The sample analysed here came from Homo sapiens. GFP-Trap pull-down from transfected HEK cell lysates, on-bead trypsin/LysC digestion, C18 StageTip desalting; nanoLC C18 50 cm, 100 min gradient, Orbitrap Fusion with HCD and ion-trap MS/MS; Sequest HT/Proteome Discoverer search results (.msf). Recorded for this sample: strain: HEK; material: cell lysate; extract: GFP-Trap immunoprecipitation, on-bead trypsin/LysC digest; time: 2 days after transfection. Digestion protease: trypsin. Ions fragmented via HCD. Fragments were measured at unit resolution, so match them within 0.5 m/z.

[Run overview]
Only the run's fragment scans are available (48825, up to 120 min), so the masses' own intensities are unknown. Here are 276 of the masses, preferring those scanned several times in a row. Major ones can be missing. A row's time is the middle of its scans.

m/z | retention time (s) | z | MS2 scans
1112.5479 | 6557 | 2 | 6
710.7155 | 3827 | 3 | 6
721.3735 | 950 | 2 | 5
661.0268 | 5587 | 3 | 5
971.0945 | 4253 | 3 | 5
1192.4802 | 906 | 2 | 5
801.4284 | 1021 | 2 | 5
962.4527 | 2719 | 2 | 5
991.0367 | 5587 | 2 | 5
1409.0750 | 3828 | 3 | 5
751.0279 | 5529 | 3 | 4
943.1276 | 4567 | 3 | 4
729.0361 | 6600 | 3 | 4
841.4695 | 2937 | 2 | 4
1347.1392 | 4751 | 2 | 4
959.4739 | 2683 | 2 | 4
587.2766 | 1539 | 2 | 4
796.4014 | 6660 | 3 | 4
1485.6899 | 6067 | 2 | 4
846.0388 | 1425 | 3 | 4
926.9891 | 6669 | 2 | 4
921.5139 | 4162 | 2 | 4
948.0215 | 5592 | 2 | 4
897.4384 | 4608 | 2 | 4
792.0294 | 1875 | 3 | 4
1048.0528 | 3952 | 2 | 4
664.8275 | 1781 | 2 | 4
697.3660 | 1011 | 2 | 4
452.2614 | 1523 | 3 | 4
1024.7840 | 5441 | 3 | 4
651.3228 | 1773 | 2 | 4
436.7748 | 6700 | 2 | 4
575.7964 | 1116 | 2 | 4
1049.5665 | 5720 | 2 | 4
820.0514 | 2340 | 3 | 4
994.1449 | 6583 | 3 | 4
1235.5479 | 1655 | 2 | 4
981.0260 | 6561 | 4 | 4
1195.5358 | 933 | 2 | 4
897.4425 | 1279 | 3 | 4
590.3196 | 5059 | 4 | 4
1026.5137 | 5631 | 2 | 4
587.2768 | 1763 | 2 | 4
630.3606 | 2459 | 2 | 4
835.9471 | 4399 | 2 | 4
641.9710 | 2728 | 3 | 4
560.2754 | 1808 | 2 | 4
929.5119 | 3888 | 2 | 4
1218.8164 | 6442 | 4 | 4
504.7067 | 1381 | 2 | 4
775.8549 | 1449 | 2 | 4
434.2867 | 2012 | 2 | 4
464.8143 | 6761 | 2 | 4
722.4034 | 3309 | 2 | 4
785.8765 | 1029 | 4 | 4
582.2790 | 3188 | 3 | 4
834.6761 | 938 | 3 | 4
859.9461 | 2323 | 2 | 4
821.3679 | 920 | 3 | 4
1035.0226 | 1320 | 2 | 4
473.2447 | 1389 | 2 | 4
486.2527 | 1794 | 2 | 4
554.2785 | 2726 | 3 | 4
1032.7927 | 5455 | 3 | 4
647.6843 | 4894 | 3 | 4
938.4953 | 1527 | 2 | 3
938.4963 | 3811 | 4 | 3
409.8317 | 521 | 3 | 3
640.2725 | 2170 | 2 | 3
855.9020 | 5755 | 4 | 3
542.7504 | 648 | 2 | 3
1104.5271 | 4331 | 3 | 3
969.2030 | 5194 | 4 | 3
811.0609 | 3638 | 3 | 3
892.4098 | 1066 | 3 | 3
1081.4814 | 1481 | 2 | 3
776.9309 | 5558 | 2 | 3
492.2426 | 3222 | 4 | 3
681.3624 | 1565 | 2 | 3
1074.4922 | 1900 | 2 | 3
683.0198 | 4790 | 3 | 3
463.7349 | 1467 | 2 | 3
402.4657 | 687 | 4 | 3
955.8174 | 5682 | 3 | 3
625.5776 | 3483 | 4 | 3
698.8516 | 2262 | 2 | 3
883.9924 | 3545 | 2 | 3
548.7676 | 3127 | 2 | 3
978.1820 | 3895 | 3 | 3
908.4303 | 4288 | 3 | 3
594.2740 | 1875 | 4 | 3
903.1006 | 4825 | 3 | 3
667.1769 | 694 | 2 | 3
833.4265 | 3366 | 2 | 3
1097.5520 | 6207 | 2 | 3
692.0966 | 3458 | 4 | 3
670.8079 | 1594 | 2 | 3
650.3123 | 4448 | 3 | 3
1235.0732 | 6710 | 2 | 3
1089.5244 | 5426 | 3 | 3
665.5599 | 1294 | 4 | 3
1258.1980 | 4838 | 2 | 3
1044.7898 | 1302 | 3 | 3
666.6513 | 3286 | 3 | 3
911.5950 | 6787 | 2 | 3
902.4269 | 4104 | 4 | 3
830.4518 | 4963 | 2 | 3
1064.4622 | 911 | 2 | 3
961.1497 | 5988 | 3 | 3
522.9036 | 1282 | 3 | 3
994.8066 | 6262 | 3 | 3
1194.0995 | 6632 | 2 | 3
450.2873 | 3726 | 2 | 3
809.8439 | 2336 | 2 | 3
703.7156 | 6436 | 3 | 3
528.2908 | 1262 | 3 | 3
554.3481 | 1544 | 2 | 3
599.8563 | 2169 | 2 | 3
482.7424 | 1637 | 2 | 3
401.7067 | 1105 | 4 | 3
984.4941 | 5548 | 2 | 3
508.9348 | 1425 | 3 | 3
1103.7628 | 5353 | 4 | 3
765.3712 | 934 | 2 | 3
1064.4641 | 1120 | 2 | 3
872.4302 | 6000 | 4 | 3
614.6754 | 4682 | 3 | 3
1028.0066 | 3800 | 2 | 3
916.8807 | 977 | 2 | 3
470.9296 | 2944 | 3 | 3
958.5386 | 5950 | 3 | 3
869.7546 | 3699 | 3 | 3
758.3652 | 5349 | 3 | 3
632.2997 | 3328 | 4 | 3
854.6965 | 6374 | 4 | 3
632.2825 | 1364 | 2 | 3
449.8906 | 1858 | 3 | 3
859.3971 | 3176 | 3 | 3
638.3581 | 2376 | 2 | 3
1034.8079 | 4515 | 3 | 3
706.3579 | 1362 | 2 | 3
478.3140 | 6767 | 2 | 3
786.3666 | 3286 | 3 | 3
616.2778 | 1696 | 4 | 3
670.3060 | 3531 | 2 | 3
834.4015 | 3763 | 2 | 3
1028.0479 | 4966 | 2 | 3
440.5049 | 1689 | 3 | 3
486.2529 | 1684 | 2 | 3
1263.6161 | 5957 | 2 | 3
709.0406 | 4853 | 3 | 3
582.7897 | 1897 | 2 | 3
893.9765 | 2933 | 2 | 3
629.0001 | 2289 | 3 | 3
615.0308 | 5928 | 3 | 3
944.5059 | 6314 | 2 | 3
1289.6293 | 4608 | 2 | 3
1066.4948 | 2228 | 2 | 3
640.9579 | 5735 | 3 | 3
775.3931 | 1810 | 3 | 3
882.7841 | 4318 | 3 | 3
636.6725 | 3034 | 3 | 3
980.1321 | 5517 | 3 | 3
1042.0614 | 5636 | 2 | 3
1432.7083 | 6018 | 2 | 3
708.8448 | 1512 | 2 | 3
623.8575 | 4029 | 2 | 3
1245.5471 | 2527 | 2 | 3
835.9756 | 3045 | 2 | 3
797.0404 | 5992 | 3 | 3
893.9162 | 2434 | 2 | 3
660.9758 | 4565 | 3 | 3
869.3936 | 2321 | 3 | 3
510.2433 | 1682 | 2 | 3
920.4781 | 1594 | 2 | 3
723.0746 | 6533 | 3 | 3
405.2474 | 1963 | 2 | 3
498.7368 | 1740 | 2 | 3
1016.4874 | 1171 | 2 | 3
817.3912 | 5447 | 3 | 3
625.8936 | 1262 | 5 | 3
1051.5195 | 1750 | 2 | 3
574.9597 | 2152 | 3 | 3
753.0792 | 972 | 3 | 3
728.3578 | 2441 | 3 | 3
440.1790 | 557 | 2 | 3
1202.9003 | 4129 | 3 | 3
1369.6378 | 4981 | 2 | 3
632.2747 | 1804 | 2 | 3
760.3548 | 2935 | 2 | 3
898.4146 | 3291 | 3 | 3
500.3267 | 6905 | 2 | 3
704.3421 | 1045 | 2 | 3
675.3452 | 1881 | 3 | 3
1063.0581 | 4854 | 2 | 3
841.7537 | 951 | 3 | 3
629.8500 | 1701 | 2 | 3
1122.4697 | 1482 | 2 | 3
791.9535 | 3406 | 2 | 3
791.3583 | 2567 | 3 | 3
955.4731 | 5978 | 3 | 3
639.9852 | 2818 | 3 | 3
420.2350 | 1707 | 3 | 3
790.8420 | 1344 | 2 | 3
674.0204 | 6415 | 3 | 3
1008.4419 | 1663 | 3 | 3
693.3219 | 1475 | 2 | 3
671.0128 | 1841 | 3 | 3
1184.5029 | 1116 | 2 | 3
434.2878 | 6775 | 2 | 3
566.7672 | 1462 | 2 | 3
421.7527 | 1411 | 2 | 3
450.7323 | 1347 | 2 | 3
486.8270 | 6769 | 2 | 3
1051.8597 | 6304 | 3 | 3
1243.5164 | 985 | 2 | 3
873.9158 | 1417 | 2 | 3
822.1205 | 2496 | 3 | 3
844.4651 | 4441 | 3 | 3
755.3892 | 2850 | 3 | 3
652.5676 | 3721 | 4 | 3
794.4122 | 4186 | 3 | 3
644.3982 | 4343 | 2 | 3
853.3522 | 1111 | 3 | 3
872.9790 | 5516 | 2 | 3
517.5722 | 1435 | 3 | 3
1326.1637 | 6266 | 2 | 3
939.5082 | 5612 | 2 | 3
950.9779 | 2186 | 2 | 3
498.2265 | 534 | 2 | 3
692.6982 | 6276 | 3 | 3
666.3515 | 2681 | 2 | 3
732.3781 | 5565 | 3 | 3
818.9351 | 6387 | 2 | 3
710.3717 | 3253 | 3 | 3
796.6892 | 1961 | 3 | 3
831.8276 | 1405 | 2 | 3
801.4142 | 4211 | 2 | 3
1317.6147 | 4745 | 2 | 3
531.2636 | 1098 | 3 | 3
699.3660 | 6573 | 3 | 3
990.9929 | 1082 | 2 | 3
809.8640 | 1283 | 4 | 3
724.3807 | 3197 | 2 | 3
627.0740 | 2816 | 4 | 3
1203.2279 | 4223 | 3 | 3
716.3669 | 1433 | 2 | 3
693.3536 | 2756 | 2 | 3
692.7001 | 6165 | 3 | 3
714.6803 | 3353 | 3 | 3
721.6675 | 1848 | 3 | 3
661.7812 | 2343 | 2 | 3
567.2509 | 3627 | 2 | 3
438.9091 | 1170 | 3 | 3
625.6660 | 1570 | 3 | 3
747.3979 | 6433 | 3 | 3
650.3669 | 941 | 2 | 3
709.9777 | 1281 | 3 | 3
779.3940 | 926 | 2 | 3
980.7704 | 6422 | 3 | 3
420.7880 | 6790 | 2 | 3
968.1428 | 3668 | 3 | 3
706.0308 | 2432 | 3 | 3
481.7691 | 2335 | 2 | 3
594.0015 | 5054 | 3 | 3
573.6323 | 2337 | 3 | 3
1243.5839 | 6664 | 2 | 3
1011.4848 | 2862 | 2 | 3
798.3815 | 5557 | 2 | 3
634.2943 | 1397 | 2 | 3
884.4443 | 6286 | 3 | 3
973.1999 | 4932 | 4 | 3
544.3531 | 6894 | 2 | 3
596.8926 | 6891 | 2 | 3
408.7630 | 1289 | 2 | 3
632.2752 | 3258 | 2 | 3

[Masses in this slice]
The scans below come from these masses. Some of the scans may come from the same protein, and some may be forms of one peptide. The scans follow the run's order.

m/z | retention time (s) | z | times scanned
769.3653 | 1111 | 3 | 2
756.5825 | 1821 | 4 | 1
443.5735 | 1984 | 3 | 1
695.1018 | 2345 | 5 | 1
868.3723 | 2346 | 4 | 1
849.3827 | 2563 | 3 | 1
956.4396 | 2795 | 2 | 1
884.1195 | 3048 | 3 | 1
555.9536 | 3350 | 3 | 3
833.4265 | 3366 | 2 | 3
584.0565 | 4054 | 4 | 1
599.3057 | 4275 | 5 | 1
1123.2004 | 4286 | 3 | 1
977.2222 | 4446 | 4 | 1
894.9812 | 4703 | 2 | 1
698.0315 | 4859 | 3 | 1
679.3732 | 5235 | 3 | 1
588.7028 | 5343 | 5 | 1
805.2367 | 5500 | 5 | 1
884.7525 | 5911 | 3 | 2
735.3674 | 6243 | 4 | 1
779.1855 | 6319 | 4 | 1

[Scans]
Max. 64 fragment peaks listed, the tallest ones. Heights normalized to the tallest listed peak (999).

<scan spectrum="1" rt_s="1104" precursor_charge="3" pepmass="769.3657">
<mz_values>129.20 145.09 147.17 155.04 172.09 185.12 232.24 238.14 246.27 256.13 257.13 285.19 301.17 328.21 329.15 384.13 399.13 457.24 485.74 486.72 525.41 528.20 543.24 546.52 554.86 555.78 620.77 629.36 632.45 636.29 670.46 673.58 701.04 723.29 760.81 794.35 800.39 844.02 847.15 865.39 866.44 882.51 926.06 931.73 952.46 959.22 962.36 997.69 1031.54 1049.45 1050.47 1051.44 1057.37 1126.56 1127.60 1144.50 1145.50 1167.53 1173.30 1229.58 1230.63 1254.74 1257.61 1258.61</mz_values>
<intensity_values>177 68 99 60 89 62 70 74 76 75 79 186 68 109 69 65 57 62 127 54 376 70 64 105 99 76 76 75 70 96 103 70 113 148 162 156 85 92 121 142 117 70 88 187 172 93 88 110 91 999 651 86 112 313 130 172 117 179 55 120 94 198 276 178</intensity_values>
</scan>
Possible sequences:
* RLNQSAENGSSLPSAASSCAEAR - 0.90
Annotated peaks: 1049.45 (y11) | 1050.47 (y11 13C) | 525.41 (y11²⁺) | 1126.56 (b11-H2O) | 1257.61 (b12) | 1258.61 (b12 13C) | 129.20 (a1) | 952.46 (y10 or b9-H2O) | 1144.50 (b11) | 794.35 (y8) | 723.29 (y7) | 865.39 (y9) | 1127.60 (b11-H2O 13C) | 485.74 (b9²⁺) | 1145.50 (b11 13C) | 1057.37 (b10 or b22-H2O²⁺) | 670.46 (b6) | 636.29 (y6) | 962.36 (y20²⁺) | 246.27 (y2) | 629.36 (b12²⁺) | 384.13 (b3) | 457.24 (b8²⁺)

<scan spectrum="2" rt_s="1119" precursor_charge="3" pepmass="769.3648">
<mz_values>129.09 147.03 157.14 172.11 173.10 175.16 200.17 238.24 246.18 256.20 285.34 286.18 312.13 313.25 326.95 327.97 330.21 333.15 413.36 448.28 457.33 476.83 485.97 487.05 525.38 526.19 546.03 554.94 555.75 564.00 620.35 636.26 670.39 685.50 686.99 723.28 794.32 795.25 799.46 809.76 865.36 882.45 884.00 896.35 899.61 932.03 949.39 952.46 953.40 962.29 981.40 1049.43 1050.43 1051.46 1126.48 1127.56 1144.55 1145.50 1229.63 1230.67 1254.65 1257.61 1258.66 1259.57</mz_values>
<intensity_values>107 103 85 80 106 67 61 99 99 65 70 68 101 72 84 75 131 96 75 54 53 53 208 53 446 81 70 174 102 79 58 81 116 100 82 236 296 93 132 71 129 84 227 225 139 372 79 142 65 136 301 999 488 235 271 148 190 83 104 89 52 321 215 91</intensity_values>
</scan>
The same precursor as scan 1 and at about the same time. Recurring here: scan 1's y2, y6, y7, y8, y9, y11, y11²⁺ and y20²⁺.
Possible sequences:
* RLNQSAENGSSLPSAASSCAEAR - 0.90
Annotated peaks: 1049.43 (y11) | 1050.43 (y11 13C) | 525.38 (y11²⁺) | 1257.61 (b12) | 794.32 (y8) | 1126.48 (b11-H2O) | 723.28 (y7) | 896.35 (b8-NH3) | 1258.66 (b12 13C) | 485.97 (b9²⁺) | 1144.55 (b11) | 1127.56 (b11-H2O 13C) | 952.46 (y10) | 962.29 (y20²⁺) | 799.46 (b7) | 865.36 (y9) | 670.39 (b6) | 129.09 (a1) | 246.18 (y2) | 795.25 (y8 13C) | 157.14 (y1-H2O) | 1145.50 (b11 13C) | 636.26 (y6) | 564.00 (b11-H2O²⁺) | 809.76 (y17-H2O²⁺) | 175.16 (y1) | 620.35 (b12-H2O²⁺) | 457.33 (b8²⁺)

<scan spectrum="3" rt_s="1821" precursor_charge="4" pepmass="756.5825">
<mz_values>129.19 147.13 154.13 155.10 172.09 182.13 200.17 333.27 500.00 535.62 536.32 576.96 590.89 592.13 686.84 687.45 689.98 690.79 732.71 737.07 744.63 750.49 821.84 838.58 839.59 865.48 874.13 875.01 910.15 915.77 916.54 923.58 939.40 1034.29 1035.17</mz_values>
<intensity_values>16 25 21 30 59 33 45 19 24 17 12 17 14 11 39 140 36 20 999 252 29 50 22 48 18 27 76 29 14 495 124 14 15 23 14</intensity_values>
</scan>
Possible sequences: not identified

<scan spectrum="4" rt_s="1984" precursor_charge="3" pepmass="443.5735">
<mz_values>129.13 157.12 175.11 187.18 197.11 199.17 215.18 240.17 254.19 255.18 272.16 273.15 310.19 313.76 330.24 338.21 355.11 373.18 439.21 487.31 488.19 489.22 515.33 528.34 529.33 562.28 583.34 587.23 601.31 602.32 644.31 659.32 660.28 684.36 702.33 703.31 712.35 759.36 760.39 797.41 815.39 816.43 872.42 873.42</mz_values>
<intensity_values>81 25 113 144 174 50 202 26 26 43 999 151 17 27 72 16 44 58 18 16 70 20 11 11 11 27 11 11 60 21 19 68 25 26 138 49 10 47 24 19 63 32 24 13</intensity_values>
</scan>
Possible sequences:
* AEAKKWQNTPR - 0.90
* ELLTLDEKDPR - 0.05
More than one peptide fits the precursor and some of the fragments.
Annotated peaks, taking the likeliest candidate: 272.16 (y2 or b3) | 187.18 (y3²⁺) | 175.11 (y1) | 373.18 (y3) | 355.11 (y3-H2O) | 157.12 (y1-H2O) | 528.34 (b5)

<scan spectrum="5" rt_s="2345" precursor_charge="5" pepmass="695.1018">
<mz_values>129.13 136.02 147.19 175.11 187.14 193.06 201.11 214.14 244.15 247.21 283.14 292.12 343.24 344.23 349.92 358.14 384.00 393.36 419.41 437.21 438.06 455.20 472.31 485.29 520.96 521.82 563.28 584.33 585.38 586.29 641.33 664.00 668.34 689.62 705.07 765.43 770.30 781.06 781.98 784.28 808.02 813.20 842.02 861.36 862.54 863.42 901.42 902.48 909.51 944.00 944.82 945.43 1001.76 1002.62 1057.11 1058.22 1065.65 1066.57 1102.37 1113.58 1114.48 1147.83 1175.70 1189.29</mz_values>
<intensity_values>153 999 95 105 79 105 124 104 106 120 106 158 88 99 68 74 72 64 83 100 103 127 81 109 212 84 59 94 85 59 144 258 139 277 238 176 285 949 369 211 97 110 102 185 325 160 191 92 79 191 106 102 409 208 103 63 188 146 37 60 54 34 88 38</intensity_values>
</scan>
Possible sequences:
* QYYFNSSGSSGYQDYYPHGRPDHYEEAPR picked at isotope +1 - 0.98
Annotated peaks: 136.02 (immonium Y) | 781.06 (y13²⁺) | 1001.76 (y16²⁺) | 862.54 (y14²⁺) | 664.00 (y11²⁺) | 944.00 (y15²⁺) | 901.42 (y7) | 1065.65 (y17²⁺) | 861.36 (y22³⁺) | 292.12 (b2) | 668.34 (y16³⁺) | 455.20 (b3) | 813.20 (y20³⁺ or b21-H2O³⁺) | 175.11 (y1) | 437.21 (b3-H2O) | 584.33 (b4-H2O or y5-NH3) | 902.48 (y7 13C) | 343.24 (y3) | 1175.70 (y19²⁺) | 472.31 (y4) | 1113.58 (y9)

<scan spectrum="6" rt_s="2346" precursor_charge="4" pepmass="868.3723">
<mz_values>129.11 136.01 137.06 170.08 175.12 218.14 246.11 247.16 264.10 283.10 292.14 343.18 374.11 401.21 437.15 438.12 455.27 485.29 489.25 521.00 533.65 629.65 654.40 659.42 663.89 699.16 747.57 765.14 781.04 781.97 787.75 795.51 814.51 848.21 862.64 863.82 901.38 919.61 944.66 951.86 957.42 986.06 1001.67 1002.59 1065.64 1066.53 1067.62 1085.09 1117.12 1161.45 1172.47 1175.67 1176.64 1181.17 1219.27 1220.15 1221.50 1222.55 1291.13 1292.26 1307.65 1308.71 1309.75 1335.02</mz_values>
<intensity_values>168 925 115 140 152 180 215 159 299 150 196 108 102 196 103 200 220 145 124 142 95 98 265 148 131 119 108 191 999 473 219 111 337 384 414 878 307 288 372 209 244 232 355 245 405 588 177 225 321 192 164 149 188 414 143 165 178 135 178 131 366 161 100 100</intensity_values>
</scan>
Possible sequences:
* QYYFNSSGSSGYQDYYPHGRPDHYEEAPR - 0.99
Annotated peaks: 781.04 (y13²⁺) | 136.01 (immonium Y) | 863.82 (prec-H2O⁴⁺) | 862.64 (y14²⁺) | 1065.64 (y17²⁺) | 1001.67 (y16²⁺) | 901.38 (y7) | 264.10 (a2) | 957.42 (y25³⁺ or b24³⁺) | 455.27 (b3 or y4-NH3) | 438.12 (b3-NH3) | 292.14 (b2) | 1161.45 (b11-NH3) | 765.14 (y18³⁺) | 1291.13 (y22²⁺) | 175.12 (y1) | 1175.67 (y19²⁺) | 1219.27 (y20²⁺ or b21-H2O²⁺) | 663.89 (y11²⁺) | 343.18 (y3) | 437.15 (b3-H2O) | 1335.02 (y23²⁺)

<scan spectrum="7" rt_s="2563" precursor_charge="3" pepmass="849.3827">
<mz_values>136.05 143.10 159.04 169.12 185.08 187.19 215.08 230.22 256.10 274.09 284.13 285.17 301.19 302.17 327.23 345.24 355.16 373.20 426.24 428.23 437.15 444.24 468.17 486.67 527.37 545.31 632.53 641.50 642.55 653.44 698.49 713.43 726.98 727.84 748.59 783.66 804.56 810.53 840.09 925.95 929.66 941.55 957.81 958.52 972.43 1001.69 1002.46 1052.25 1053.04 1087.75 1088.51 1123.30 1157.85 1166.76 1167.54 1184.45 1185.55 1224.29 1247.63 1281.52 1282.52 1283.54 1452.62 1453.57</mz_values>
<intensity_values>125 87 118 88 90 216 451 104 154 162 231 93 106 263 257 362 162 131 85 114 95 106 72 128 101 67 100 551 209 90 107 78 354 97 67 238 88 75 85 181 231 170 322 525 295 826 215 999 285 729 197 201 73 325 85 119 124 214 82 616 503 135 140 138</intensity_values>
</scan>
Possible sequences:
* VDSAATSGYEIGNPPDYRGQSCMK - 0.90
Annotated peaks: 1052.25 (y19²⁺) | 1001.69 (y18²⁺) | 1087.75 (y20²⁺) | 1281.52 (y11) | 641.50 (y11²⁺) | 1282.52 (y11 13C) | 215.08 (b2) | 345.24 (b8²⁺ or a4) | 726.98 (y13²⁺) | 1166.76 (y22²⁺) | 957.81 (y17²⁺) | 972.43 (y8) | 302.17 (b3) | 327.23 (y6²⁺) | 783.66 (y14²⁺) | 284.13 (b3-H2O) | 929.66 (y16²⁺) | 187.19 (a2 or b4²⁺) | 1224.29 (y23²⁺) | 1123.30 (y21²⁺) | 355.16 (b4-H2O) | 274.09 (a3) | 1452.62 (y13) | 1453.57 (y13 13C) | 373.20 (b4) | 486.67 (y8²⁺) | 136.05 (immonium Y) | 1184.45 (y10) | 698.49 (y12²⁺) | 444.24 (b5) | 426.24 (b5-H2O) | 810.53 (y23-H2O³⁺) | 468.17 (y4) | 545.31 (b6)

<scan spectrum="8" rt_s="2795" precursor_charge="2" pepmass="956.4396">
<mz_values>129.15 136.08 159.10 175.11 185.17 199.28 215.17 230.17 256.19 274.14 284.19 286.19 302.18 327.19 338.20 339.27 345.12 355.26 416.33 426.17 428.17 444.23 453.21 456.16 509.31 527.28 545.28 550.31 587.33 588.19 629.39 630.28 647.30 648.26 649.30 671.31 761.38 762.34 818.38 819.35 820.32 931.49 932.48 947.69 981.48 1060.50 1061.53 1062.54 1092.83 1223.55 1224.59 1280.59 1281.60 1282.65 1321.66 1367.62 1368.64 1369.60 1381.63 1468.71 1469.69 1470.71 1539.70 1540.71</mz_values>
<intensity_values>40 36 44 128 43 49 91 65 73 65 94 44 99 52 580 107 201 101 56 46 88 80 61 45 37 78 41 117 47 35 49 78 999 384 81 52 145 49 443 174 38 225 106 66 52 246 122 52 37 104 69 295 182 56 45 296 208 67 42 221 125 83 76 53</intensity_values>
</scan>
Relative to scan 7, this peptide measures about 634.26 Da lighter. Recurring here: that scan's b2, b3, b5 and b6. Moved by the same mass: scan 7's y8 to 338.20 (y2 here), y10 to 550.31 (y4 here), y11 to 647.30 (y5 here), y13 to 818.38 (y7 here).
Possible sequences:
* VDSAATSGYEIGNPPDYR - 0.99
Annotated peaks: 647.30 (y5) | 338.20 (y2) | 818.38 (y7) | 648.26 (y5 13C) | 1367.62 (y12) | 1280.59 (y11) | 1060.50 (y9) | 931.49 (y8) | 1468.71 (y13) | 1368.64 (y12 13C) | 345.12 (a4) | 1281.60 (y11 13C) | 819.35 (y7 13C) | 761.38 (y6) | 175.11 (y1) | 1469.69 (y13 13C) | 1061.53 (y9 13C) | 550.31 (y4) | 932.48 (y8 13C) | 1223.55 (y10) | 355.26 (b4-H2O) | 302.18 (b3) | 284.19 (b3-H2O) | 215.17 (b2) | 444.23 (b5) | 630.28 (y5-NH3) | 527.28 (b6-H2O) | 1539.70 (y14) | 1224.59 (y10 13C) | 947.69 (prec-H2O²⁺) | 274.14 (a3) | 453.21 (y3) | 416.33 (a5) | 1540.71 (y14 13C) | 981.48 (b10) | 671.31 (b8-H2O) | 629.39 (y5-H2O) | 762.34 (y6 13C) | 426.17 (b5-H2O) | 545.28 (b6) | 136.08 (immonium Y)

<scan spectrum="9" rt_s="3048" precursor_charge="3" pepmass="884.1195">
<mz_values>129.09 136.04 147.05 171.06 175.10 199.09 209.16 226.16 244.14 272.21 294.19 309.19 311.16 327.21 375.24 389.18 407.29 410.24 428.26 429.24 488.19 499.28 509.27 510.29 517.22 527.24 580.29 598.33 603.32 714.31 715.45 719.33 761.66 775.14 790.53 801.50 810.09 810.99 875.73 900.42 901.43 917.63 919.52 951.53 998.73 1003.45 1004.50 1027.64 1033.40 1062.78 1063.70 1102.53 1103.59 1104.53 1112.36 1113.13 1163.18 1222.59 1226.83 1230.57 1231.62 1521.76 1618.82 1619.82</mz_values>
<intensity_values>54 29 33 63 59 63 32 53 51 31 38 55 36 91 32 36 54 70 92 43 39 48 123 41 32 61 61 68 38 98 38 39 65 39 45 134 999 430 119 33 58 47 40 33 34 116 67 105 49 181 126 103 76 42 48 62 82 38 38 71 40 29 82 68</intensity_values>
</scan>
Possible sequences:
* TPQTVAGYTIPPGHQVCVSPTVNQR - 0.90
Annotated peaks: 810.09 (y15²⁺) | 1062.78 (y20²⁺) | 801.50 (y7) | 509.27 (b5-H2O) | 875.73 (b17²⁺) | 1003.45 (y9) | 1102.53 (y10) | 714.31 (y6) | 428.26 (b4) | 327.21 (b3) | 1618.82 (y15) | 1103.59 (y10 13C) | 1230.57 (y11) | 410.24 (b4-H2O) | 598.33 (b6) | 1619.82 (y15 13C) | 761.66 (y14²⁺) | 171.06 (a2) | 199.09 (b2) | 527.24 (b5) | 580.29 (b6-H2O) | 175.10 (y1) | 901.43 (b9-H2O) | 1112.36 (y21²⁺) | 1231.62 (y11 13C) | 919.52 (b9) | 715.45 (y6 13C) | 998.73 (y18²⁺) | 900.42 (y8) | 209.16 (y3²⁺) | 136.04 (immonium Y) | 1521.76 (y14)

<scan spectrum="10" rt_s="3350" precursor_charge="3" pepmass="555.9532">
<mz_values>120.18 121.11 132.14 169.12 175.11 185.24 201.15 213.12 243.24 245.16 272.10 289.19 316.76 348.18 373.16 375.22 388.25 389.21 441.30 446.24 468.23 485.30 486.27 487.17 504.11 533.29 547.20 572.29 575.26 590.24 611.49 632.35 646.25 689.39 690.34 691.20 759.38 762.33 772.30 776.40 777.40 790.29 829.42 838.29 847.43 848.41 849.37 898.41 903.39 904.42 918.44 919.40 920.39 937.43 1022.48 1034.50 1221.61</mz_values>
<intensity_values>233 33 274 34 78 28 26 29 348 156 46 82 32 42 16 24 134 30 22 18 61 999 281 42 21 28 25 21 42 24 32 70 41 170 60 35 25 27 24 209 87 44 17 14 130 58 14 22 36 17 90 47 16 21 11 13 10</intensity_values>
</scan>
Possible sequences:
* ISRQQYQNALMASR - 0.80
Annotated peaks: 485.30 (b4) | 243.24 (b4²⁺) | 486.27 (b4 13C) | 776.40 (b6) | 245.16 (y2-NH3) | 777.40 (b6 13C) | 289.19 (y5²⁺) | 175.11 (y1) | 468.23 (b4-NH3) | 762.33 (y7) | 201.15 (b2) | 759.38 (b6-NH3)

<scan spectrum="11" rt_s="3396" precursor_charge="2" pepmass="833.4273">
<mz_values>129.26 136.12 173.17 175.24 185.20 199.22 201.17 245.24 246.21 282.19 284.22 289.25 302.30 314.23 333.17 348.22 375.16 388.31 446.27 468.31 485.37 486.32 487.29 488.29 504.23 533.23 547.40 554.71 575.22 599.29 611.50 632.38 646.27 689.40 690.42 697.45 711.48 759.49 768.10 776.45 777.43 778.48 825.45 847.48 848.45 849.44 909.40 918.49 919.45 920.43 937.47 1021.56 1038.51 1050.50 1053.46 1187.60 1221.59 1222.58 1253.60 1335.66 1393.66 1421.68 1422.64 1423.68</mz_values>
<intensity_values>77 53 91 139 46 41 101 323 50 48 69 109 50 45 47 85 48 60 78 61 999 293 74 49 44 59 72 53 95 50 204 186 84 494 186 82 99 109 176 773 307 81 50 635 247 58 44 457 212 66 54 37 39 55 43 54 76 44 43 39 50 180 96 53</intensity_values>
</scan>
Possible sequences:
* ISRQQYQNALMASR - 0.90
Annotated peaks: 485.37 (b4) | 776.45 (b6) | 245.24 (y2-NH3) | 777.43 (b6 13C) | 486.32 (b4 13C) | 768.10 (y13-H2O²⁺) | 175.24 (y1) | 759.49 (b6-NH3) | 201.17 (b2) | 173.17 (a2) | 646.27 (y11-H2O²⁺) | 446.27 (y4-H2O) | 468.31 (b4-NH3) | 136.12 (immonium Y) | 333.17 (y3) | 1053.46 (y9)

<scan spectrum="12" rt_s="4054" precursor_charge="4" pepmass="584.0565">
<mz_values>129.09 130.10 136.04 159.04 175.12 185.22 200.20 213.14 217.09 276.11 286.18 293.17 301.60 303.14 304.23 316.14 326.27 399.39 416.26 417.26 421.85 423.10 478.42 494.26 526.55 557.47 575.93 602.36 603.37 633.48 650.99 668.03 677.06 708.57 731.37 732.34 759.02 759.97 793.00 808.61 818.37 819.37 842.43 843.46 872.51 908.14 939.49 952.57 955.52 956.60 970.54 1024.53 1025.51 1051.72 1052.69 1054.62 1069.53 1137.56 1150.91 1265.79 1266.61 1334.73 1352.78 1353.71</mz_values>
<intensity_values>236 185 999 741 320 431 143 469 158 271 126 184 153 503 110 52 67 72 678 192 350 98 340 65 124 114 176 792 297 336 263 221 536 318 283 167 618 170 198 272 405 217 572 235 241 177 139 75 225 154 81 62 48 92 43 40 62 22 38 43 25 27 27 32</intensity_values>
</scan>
Possible sequences:
* KLQERPWLVDSYSEWLQR - 0.99
Annotated peaks: 136.04 (immonium Y) | 602.36 (y4) | 159.04 (immonium W) | 416.26 (y3) | 677.06 (b11²⁺) | 303.14 (y2) | 818.37 (y6) | 633.48 (b10²⁺) | 175.12 (y1) | 603.37 (y4 13C) | 731.37 (y5) | 668.03 (b11-H2O²⁺) | 819.37 (y6 13C) | 793.00 (b13-H2O²⁺) | 417.26 (y3 13C) | 575.93 (b9²⁺) | 732.34 (y5 13C) | 301.60 (y4²⁺) | 286.18 (y2-NH3) | 526.55 (b8²⁺) | 1051.72 (b8) | 1052.69 (b8 13C) | 1265.79 (b10) | 1352.78 (b11) | 1334.73 (b11-H2O) | 1266.61 (b10 13C)

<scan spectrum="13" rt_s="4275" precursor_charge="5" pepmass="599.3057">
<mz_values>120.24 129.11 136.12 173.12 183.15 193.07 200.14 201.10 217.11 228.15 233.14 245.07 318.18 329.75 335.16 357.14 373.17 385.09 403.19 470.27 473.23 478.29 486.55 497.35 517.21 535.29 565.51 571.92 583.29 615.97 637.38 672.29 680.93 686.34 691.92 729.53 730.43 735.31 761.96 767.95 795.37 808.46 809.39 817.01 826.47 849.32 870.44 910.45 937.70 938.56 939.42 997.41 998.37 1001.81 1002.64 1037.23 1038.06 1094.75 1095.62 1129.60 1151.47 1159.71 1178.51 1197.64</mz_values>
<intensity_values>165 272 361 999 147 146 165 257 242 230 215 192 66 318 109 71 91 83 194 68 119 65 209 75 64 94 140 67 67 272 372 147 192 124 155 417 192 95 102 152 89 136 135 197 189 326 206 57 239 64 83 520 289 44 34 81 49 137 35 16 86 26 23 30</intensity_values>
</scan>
Possible sequences:
* LNGYPFLDAKEEFTHTTLAADVMRPR - 0.99
Annotated peaks: 136.12 (immonium Y) | 849.32 (y22³⁺) | 329.75 (y5²⁺) | 937.70 (y16²⁺) | 228.15 (b2) | 817.01 (y21³⁺) | 826.47 (y7-H2O) | 200.14 (a2) | 120.24 (immonium F) | 691.92 (y18³⁺) | 767.95 (y20³⁺) | 565.51 (y10²⁺) | 1094.75 (y19²⁺) | 808.46 (y14²⁺) | 1151.47 (y20²⁺) | 1037.23 (y18²⁺) | 517.21 (a5) | 1001.81 (y17²⁺) | 1129.60 (y10)

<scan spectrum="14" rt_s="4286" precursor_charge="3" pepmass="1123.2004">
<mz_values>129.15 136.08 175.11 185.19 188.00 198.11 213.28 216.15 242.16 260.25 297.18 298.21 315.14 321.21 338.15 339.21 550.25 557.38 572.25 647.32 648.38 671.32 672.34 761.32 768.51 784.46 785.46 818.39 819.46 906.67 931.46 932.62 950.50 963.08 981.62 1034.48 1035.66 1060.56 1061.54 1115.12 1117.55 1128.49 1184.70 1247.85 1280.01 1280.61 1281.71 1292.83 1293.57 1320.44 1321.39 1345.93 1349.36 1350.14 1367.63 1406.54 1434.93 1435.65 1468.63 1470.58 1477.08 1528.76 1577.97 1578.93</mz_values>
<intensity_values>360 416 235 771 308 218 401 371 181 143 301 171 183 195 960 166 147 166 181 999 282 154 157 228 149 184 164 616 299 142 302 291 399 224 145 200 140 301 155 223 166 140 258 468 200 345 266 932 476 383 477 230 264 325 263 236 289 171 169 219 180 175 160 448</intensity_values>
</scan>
Compared with scan 8, the neutral mass is about 1455.71 Da heavier. Shared peaks include that scan's y5, y6, y7, y8, y9, y11, y12 and y13.
Possible sequences:
* LVTDQNISENWRVDSAATSGYEIGNPPDYR - 0.99
Annotated peaks: 647.32 (y5) | 338.15 (y2) | 1292.83 (y23²⁺) | 185.19 (a2) | 818.39 (y7) | 136.08 (immonium Y) | 213.28 (b2) | 950.50 (b17²⁺) | 1280.61 (y11) | 931.46 (y8) | 1060.56 (y9) | 819.46 (y7 13C) | 648.38 (y5 13C) | 1281.71 (y11 13C) | 1349.36 (y24²⁺) | 1367.63 (y12) | 1184.70 (y21²⁺) | 1406.54 (y25²⁺) | 175.11 (y1) | 761.32 (y6) | 1470.58 (y26²⁺) | 1034.48 (y19²⁺) | 321.21 (y2-NH3) | 784.46 (b7) | 1468.63 (y13) | 557.38 (b5) | 1117.55 (prec-H2O³⁺) | 1061.54 (y9 13C) | 671.32 (b6) | 550.25 (y4)

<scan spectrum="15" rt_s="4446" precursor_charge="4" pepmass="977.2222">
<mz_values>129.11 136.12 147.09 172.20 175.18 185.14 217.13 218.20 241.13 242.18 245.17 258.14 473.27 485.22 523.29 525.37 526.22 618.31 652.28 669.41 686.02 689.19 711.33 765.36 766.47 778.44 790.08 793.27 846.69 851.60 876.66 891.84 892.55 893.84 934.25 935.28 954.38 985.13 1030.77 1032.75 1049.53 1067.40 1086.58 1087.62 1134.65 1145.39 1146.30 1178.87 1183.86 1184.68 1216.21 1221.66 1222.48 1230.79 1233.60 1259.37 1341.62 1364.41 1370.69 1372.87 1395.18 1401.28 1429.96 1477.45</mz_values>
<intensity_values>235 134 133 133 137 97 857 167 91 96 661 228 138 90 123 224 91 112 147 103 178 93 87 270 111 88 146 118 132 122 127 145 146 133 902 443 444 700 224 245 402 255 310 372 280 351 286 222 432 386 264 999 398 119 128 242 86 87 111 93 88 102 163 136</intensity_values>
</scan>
Possible sequences: unknown

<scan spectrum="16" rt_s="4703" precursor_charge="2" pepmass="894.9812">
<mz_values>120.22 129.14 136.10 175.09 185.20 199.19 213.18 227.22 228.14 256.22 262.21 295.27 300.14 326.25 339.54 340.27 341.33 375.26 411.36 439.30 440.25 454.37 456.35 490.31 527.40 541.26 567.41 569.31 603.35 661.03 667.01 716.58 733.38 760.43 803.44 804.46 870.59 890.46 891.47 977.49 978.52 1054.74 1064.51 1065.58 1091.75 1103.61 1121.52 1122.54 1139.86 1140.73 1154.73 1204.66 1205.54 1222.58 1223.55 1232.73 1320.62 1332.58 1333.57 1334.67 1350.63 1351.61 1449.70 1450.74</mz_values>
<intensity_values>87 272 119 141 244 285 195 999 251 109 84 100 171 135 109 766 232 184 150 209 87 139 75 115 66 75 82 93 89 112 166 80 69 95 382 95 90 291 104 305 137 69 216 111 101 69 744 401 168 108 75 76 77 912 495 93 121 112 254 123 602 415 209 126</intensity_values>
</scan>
Possible sequences:
* LLLVQTGSSSPCLDLSR - 0.90
Annotated peaks: 227.22 (b2) | 1222.58 (y12) | 340.27 (b3) | 1121.52 (y11) | 1350.63 (y13) | 1223.55 (y12 13C) | 1351.61 (y13 13C) | 1122.54 (y11 13C) | 803.44 (y7) | 977.49 (y9) | 890.46 (y8) | 199.19 (a2) | 1333.57 (y13-NH3) | 1064.51 (y10) | 439.30 (b4) | 1449.70 (y14) | 375.26 (y3) | 667.01 (y13-H2O²⁺) | 411.36 (a4) | 175.09 (y1) | 978.52 (y9 13C) | 1450.74 (y14 13C) | 1334.67 (y13-NH3 13C) | 490.31 (y4) | 891.47 (y8 13C) | 804.46 (y7 13C) | 603.35 (y5) | 262.21 (y2) | 567.41 (b5) | 1205.54 (y12-NH3) | 1204.66 (y12-H2O) | 1103.61 (y11-H2O)

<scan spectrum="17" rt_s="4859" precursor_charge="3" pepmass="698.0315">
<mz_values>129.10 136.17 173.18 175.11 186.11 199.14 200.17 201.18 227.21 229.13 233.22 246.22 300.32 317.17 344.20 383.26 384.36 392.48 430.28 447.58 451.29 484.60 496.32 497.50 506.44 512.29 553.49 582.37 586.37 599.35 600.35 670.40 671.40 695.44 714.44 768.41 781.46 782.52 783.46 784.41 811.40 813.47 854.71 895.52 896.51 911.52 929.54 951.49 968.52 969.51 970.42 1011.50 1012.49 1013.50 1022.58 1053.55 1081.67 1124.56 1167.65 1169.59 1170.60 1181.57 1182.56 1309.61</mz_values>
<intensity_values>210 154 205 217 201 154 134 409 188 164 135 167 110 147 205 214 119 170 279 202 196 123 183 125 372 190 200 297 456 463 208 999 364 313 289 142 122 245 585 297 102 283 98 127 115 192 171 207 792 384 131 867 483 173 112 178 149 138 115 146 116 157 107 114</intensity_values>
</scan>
Possible sequences:
* SLLHMISNDIGQLACLHAR - 0.90
Annotated peaks: 670.40 (y6) | 1011.50 (b9) | 968.52 (y9) | 783.46 (y7) | 1012.49 (b9 13C) | 599.35 (y5) | 201.18 (b2) | 969.51 (y9 13C) | 506.44 (b9²⁺) | 671.40 (y6 13C) | 695.44 (b6) | 784.41 (y7 13C) | 782.52 (b7) | 175.11 (y1) | 383.26 (y3) | 600.35 (y5 13C) | 173.18 (a2) | 451.29 (b4) | 911.52 (y8) | 496.32 (y4) | 246.22 (y2) | 229.13 (y2-NH3) | 1181.57 (b11) | 1081.67 (y10) | 1124.56 (b10) | 1309.61 (b12) | 300.32 (y5²⁺) | 1182.56 (b11 13C)

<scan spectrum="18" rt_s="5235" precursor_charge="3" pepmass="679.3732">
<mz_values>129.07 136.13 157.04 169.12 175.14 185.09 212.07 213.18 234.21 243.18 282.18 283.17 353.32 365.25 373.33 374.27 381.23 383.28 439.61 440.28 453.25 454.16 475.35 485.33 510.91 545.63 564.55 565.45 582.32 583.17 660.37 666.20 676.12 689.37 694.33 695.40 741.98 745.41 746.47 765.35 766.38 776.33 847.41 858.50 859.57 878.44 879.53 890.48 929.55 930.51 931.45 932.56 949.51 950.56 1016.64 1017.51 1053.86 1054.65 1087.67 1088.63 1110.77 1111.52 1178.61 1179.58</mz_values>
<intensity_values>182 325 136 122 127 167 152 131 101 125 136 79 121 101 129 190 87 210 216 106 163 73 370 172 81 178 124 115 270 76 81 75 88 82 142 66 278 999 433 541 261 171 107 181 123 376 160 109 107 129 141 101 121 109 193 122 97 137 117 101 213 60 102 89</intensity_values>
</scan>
Possible sequences:
* RYAICSALAASALPALVMSK - 0.90
Annotated peaks: 745.41 (y7) | 765.35 (b7) | 746.47 (y7 13C) | 878.44 (b8) | 475.35 (b9²⁺) | 136.13 (immonium Y) | 766.38 (b7 13C) | 383.28 (b7²⁺) | 1016.64 (y10) | 129.07 (a1 or y1-H2O) | 858.50 (y8) | 879.53 (b8 13C) | 694.33 (b6) | 931.45 (b9-H2O or y19-H2O²⁺) | 859.57 (y8 13C) | 1017.51 (y10 13C) | 949.51 (b9) | 1087.67 (y11) | 929.55 (y9) | 1178.61 (b12) | 1088.63 (y11 13C) | 234.21 (y2) | 365.25 (y3) | 1179.58 (b12 13C) | 510.91 (b10²⁺) | 666.20 (a6) | 695.40 (b6 13C)

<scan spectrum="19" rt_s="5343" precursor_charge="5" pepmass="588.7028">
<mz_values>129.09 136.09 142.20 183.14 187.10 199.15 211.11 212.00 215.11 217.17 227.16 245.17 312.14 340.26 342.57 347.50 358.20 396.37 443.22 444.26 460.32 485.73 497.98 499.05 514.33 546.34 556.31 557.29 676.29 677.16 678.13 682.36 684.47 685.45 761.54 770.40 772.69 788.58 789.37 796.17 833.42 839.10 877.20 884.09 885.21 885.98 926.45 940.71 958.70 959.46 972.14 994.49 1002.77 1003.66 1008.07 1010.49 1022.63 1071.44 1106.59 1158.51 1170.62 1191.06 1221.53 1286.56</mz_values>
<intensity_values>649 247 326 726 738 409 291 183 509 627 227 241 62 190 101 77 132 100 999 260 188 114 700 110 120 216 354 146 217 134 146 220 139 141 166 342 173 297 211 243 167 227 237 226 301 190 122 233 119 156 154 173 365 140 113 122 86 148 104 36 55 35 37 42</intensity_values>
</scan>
Possible sequences:
* LTPLEACAHSFFDELRDPNVKLPNGR - 0.90
Annotated peaks: 443.22 (y4) | 187.10 (a2) | 497.98 (y9²⁺) | 215.11 (b2) | 1002.77 (y17²⁺) | 556.31 (y5) | 885.21 (y15²⁺) | 444.26 (y4 13C) | 796.17 (y21³⁺) | 994.49 (y9) | 772.69 (y20³⁺ or b14-H2O²⁺) | 959.46 (y16²⁺) | 1071.44 (y18²⁺) | 557.29 (y5 13C) | 684.47 (y6) | 1106.59 (y19²⁺) | 312.14 (b3) | 1170.62 (b11) | 1158.51 (y20²⁺)

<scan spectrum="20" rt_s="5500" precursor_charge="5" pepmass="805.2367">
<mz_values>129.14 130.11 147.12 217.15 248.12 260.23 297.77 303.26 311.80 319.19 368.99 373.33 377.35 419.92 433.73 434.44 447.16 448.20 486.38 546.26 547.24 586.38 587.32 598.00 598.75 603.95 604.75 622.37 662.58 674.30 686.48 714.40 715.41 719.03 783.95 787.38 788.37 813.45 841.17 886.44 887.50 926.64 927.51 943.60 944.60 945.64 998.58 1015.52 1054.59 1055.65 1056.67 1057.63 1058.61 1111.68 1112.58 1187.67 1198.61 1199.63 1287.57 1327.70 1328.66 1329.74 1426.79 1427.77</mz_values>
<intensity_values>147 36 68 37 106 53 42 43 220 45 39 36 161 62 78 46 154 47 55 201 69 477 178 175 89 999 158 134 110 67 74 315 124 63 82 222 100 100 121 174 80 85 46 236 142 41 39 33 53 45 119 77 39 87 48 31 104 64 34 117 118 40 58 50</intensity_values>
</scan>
Possible sequences: none found

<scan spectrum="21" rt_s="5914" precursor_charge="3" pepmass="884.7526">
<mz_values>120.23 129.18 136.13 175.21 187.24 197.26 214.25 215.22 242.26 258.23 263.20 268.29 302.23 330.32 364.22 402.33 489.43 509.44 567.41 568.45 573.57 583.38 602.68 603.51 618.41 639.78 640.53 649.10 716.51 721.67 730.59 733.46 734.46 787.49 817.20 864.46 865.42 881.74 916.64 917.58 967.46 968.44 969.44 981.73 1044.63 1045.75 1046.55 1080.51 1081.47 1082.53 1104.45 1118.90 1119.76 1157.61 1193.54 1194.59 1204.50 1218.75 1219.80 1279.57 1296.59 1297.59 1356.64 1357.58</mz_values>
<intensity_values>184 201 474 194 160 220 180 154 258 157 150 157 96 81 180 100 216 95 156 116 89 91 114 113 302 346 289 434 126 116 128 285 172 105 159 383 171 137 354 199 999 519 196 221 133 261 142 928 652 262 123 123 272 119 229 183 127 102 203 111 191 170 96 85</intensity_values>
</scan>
Possible sequences:
* QITKEDFATFDYILCMDESNLR - 0.90
Annotated peaks: 967.46 (y8) | 1080.51 (y9) | 1081.47 (y9 13C) | 968.44 (y8 13C) | 136.13 (immonium Y) | 649.10 (b11²⁺) | 864.46 (y7) | 618.41 (y5) | 733.46 (y6) | 242.26 (b2) | 1193.54 (y10) | 489.43 (y4) | 175.21 (y1) | 1296.59 (b11) | 120.23 (immonium F) | 1194.59 (y10 13C) | 214.25 (a2) | 734.46 (y6 13C) | 865.42 (y7 13C) | 1297.59 (b11 13C) | 730.59 (b12²⁺) | 402.33 (y3) | 1356.64 (y11) | 583.38 (b5-NH3) | 1357.58 (y11 13C)

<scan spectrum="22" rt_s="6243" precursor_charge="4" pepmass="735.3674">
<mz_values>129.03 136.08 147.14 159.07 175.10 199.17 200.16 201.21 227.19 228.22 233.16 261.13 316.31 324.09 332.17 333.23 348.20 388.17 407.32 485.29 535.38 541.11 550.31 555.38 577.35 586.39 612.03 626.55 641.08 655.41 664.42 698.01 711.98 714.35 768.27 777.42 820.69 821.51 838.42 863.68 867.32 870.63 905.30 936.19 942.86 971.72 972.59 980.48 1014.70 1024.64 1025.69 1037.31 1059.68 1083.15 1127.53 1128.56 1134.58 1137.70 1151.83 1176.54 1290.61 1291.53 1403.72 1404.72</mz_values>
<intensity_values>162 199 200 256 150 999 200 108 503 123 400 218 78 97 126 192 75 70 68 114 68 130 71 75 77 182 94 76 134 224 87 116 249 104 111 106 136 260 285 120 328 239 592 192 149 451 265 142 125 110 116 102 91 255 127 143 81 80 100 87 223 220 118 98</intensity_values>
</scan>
Possible sequences:
* LLLSPLHHADDWHLYFNMASMLWK - 0.99
Annotated peaks: 199.17 (a2) | 227.19 (b2) | 867.32 (y21³⁺) | 838.42 (y20³⁺) | 159.07 (immonium W) | 1083.15 (y17²⁺) | 1290.61 (y10) | 1291.53 (y10 13C) | 147.14 (y1) | 136.08 (immonium Y) | 333.23 (y2) | 129.03 (y1-H2O) | 942.86 (y23³⁺) | 980.48 (y8) | 1127.53 (y9) | 1014.70 (y16²⁺) | 1403.72 (y11) | 768.27 (y18³⁺ or b13²⁺) | 1037.31 (b17²⁺) | 1151.83 (y18²⁺) | 1404.72 (y11 13C) | 664.42 (y5) | 316.31 (y2-NH3) | 577.35 (y4) | 555.38 (y9-H2O²⁺) | 550.31 (b14³⁺) | 388.17 (b7²⁺)

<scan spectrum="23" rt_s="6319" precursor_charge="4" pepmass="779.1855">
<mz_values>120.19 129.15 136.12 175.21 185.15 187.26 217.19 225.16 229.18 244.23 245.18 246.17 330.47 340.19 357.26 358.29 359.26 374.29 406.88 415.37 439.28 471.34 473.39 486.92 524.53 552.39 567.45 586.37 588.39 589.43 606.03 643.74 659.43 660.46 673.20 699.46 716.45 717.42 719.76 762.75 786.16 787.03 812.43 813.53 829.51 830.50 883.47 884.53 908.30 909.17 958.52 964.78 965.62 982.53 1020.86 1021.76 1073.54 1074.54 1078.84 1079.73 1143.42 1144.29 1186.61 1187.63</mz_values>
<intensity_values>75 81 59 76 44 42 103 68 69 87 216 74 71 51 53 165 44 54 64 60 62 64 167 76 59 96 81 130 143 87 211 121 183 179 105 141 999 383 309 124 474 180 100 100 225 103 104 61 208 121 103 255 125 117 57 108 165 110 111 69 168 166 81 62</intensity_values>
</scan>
Possible sequences:
* HSDVLFLAVKPHIIPFILDEIGADVQAR - 0.99
Annotated peaks: 716.45 (y7) | 786.16 (b14²⁺) | 717.42 (y7 13C) | 719.76 (b19³⁺) | 964.78 (b17²⁺) | 829.51 (y8) | 606.03 (b16³⁺) | 908.30 (b16²⁺) | 659.43 (y6) | 1143.42 (b20²⁺) | 473.39 (y4) | 1073.54 (y10) | 588.39 (y5) | 699.46 (b6) | 643.74 (b17³⁺) | 982.53 (b9) | 1078.84 (b19²⁺) | 1074.54 (y10 13C) | 673.20 (b12²⁺) | 883.47 (b8) | 958.52 (y9) | 830.50 (y8 13C) | 812.43 (b7) | 552.39 (b5) | 1186.61 (y11) | 175.21 (y1) | 120.19 (immonium F) | 330.47 (y6²⁺) | 229.18 (y2-NH3) | 225.16 (b2) | 406.88 (b7²⁺) | 439.28 (b4) | 1187.63 (y11 13C) | 884.53 (b8 13C) | 415.37 (y8²⁺) | 374.29 (y3) | 357.26 (y3-NH3) | 340.19 (b3)

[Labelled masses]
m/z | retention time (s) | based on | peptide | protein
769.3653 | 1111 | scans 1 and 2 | RLNQSAENGSSLPSAASSCAEAR | AFG2A
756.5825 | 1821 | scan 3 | unknown | -
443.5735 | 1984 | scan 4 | AEAKKWQNTPR | NUP58
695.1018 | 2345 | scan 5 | QYYFNSSGSSGYQDYYPHGRPDHYEEAPR picked at isotope +1 | RHBDD1
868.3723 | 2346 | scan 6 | QYYFNSSGSSGYQDYYPHGRPDHYEEAPR | RHBDD1
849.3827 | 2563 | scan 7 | VDSAATSGYEIGNPPDYRGQSCMK | ACP1
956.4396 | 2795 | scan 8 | VDSAATSGYEIGNPPDYR | ACP1
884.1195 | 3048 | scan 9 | TPQTVAGYTIPPGHQVCVSPTVNQR | CYP51A1
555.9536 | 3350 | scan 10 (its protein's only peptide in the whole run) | ISRQQYQNALMASR (uncertain) | CNNM2, if the peptide is right (rests on one peptide)
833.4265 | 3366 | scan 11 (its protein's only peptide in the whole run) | ISRQQYQNALMASR | CNNM2 (rests on one peptide)
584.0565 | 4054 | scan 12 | KLQERPWLVDSYSEWLQR | PANK4
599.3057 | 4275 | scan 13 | LNGYPFLDAKEEFTHTTLAADVMRPR | CLCN3
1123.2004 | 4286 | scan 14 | LVTDQNISENWRVDSAATSGYEIGNPPDYR | ACP1
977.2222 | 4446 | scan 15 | unknown | -
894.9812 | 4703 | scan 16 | LLLVQTGSSSPCLDLSR | PANK4
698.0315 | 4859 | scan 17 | SLLHMISNDIGQLACLHAR | PANK4
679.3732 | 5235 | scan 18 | RYAICSALAASALPALVMSK | RPL4
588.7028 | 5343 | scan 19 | LTPLEACAHSFFDELRDPNVKLPNGR | GSK3B
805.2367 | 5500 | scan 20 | unknown | -
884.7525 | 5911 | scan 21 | QITKEDFATFDYILCMDESNLR | ACP1
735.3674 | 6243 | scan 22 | LLLSPLHHADDWHLYFNMASMLWK | RHBDD1
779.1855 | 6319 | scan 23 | HSDVLFLAVKPHIIPFILDEIGADVQAR | PYCR2

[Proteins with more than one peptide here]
- Scans 5, 6 and 22: 2 peptides of Rhomboid-related protein 4 (RHBDD1, Q8TEB9). These scans cover residues 68-91 and 231-259 of its 315 residues.
- Scans 7, 8, 14 and 21: 4 peptides of Low molecular weight phosphotyrosine protein phosphatase (ACP1, P24666). These scans cover residues 30-65 and 77-98 of its 158 residues.
- Scans 12, 16 and 17: 3 peptides of 4'-phosphopantetheine phosphatase (PANK4, Q9NVE7). These scans cover residues 294-312, 592-609 and 688-704 of its 773 residues.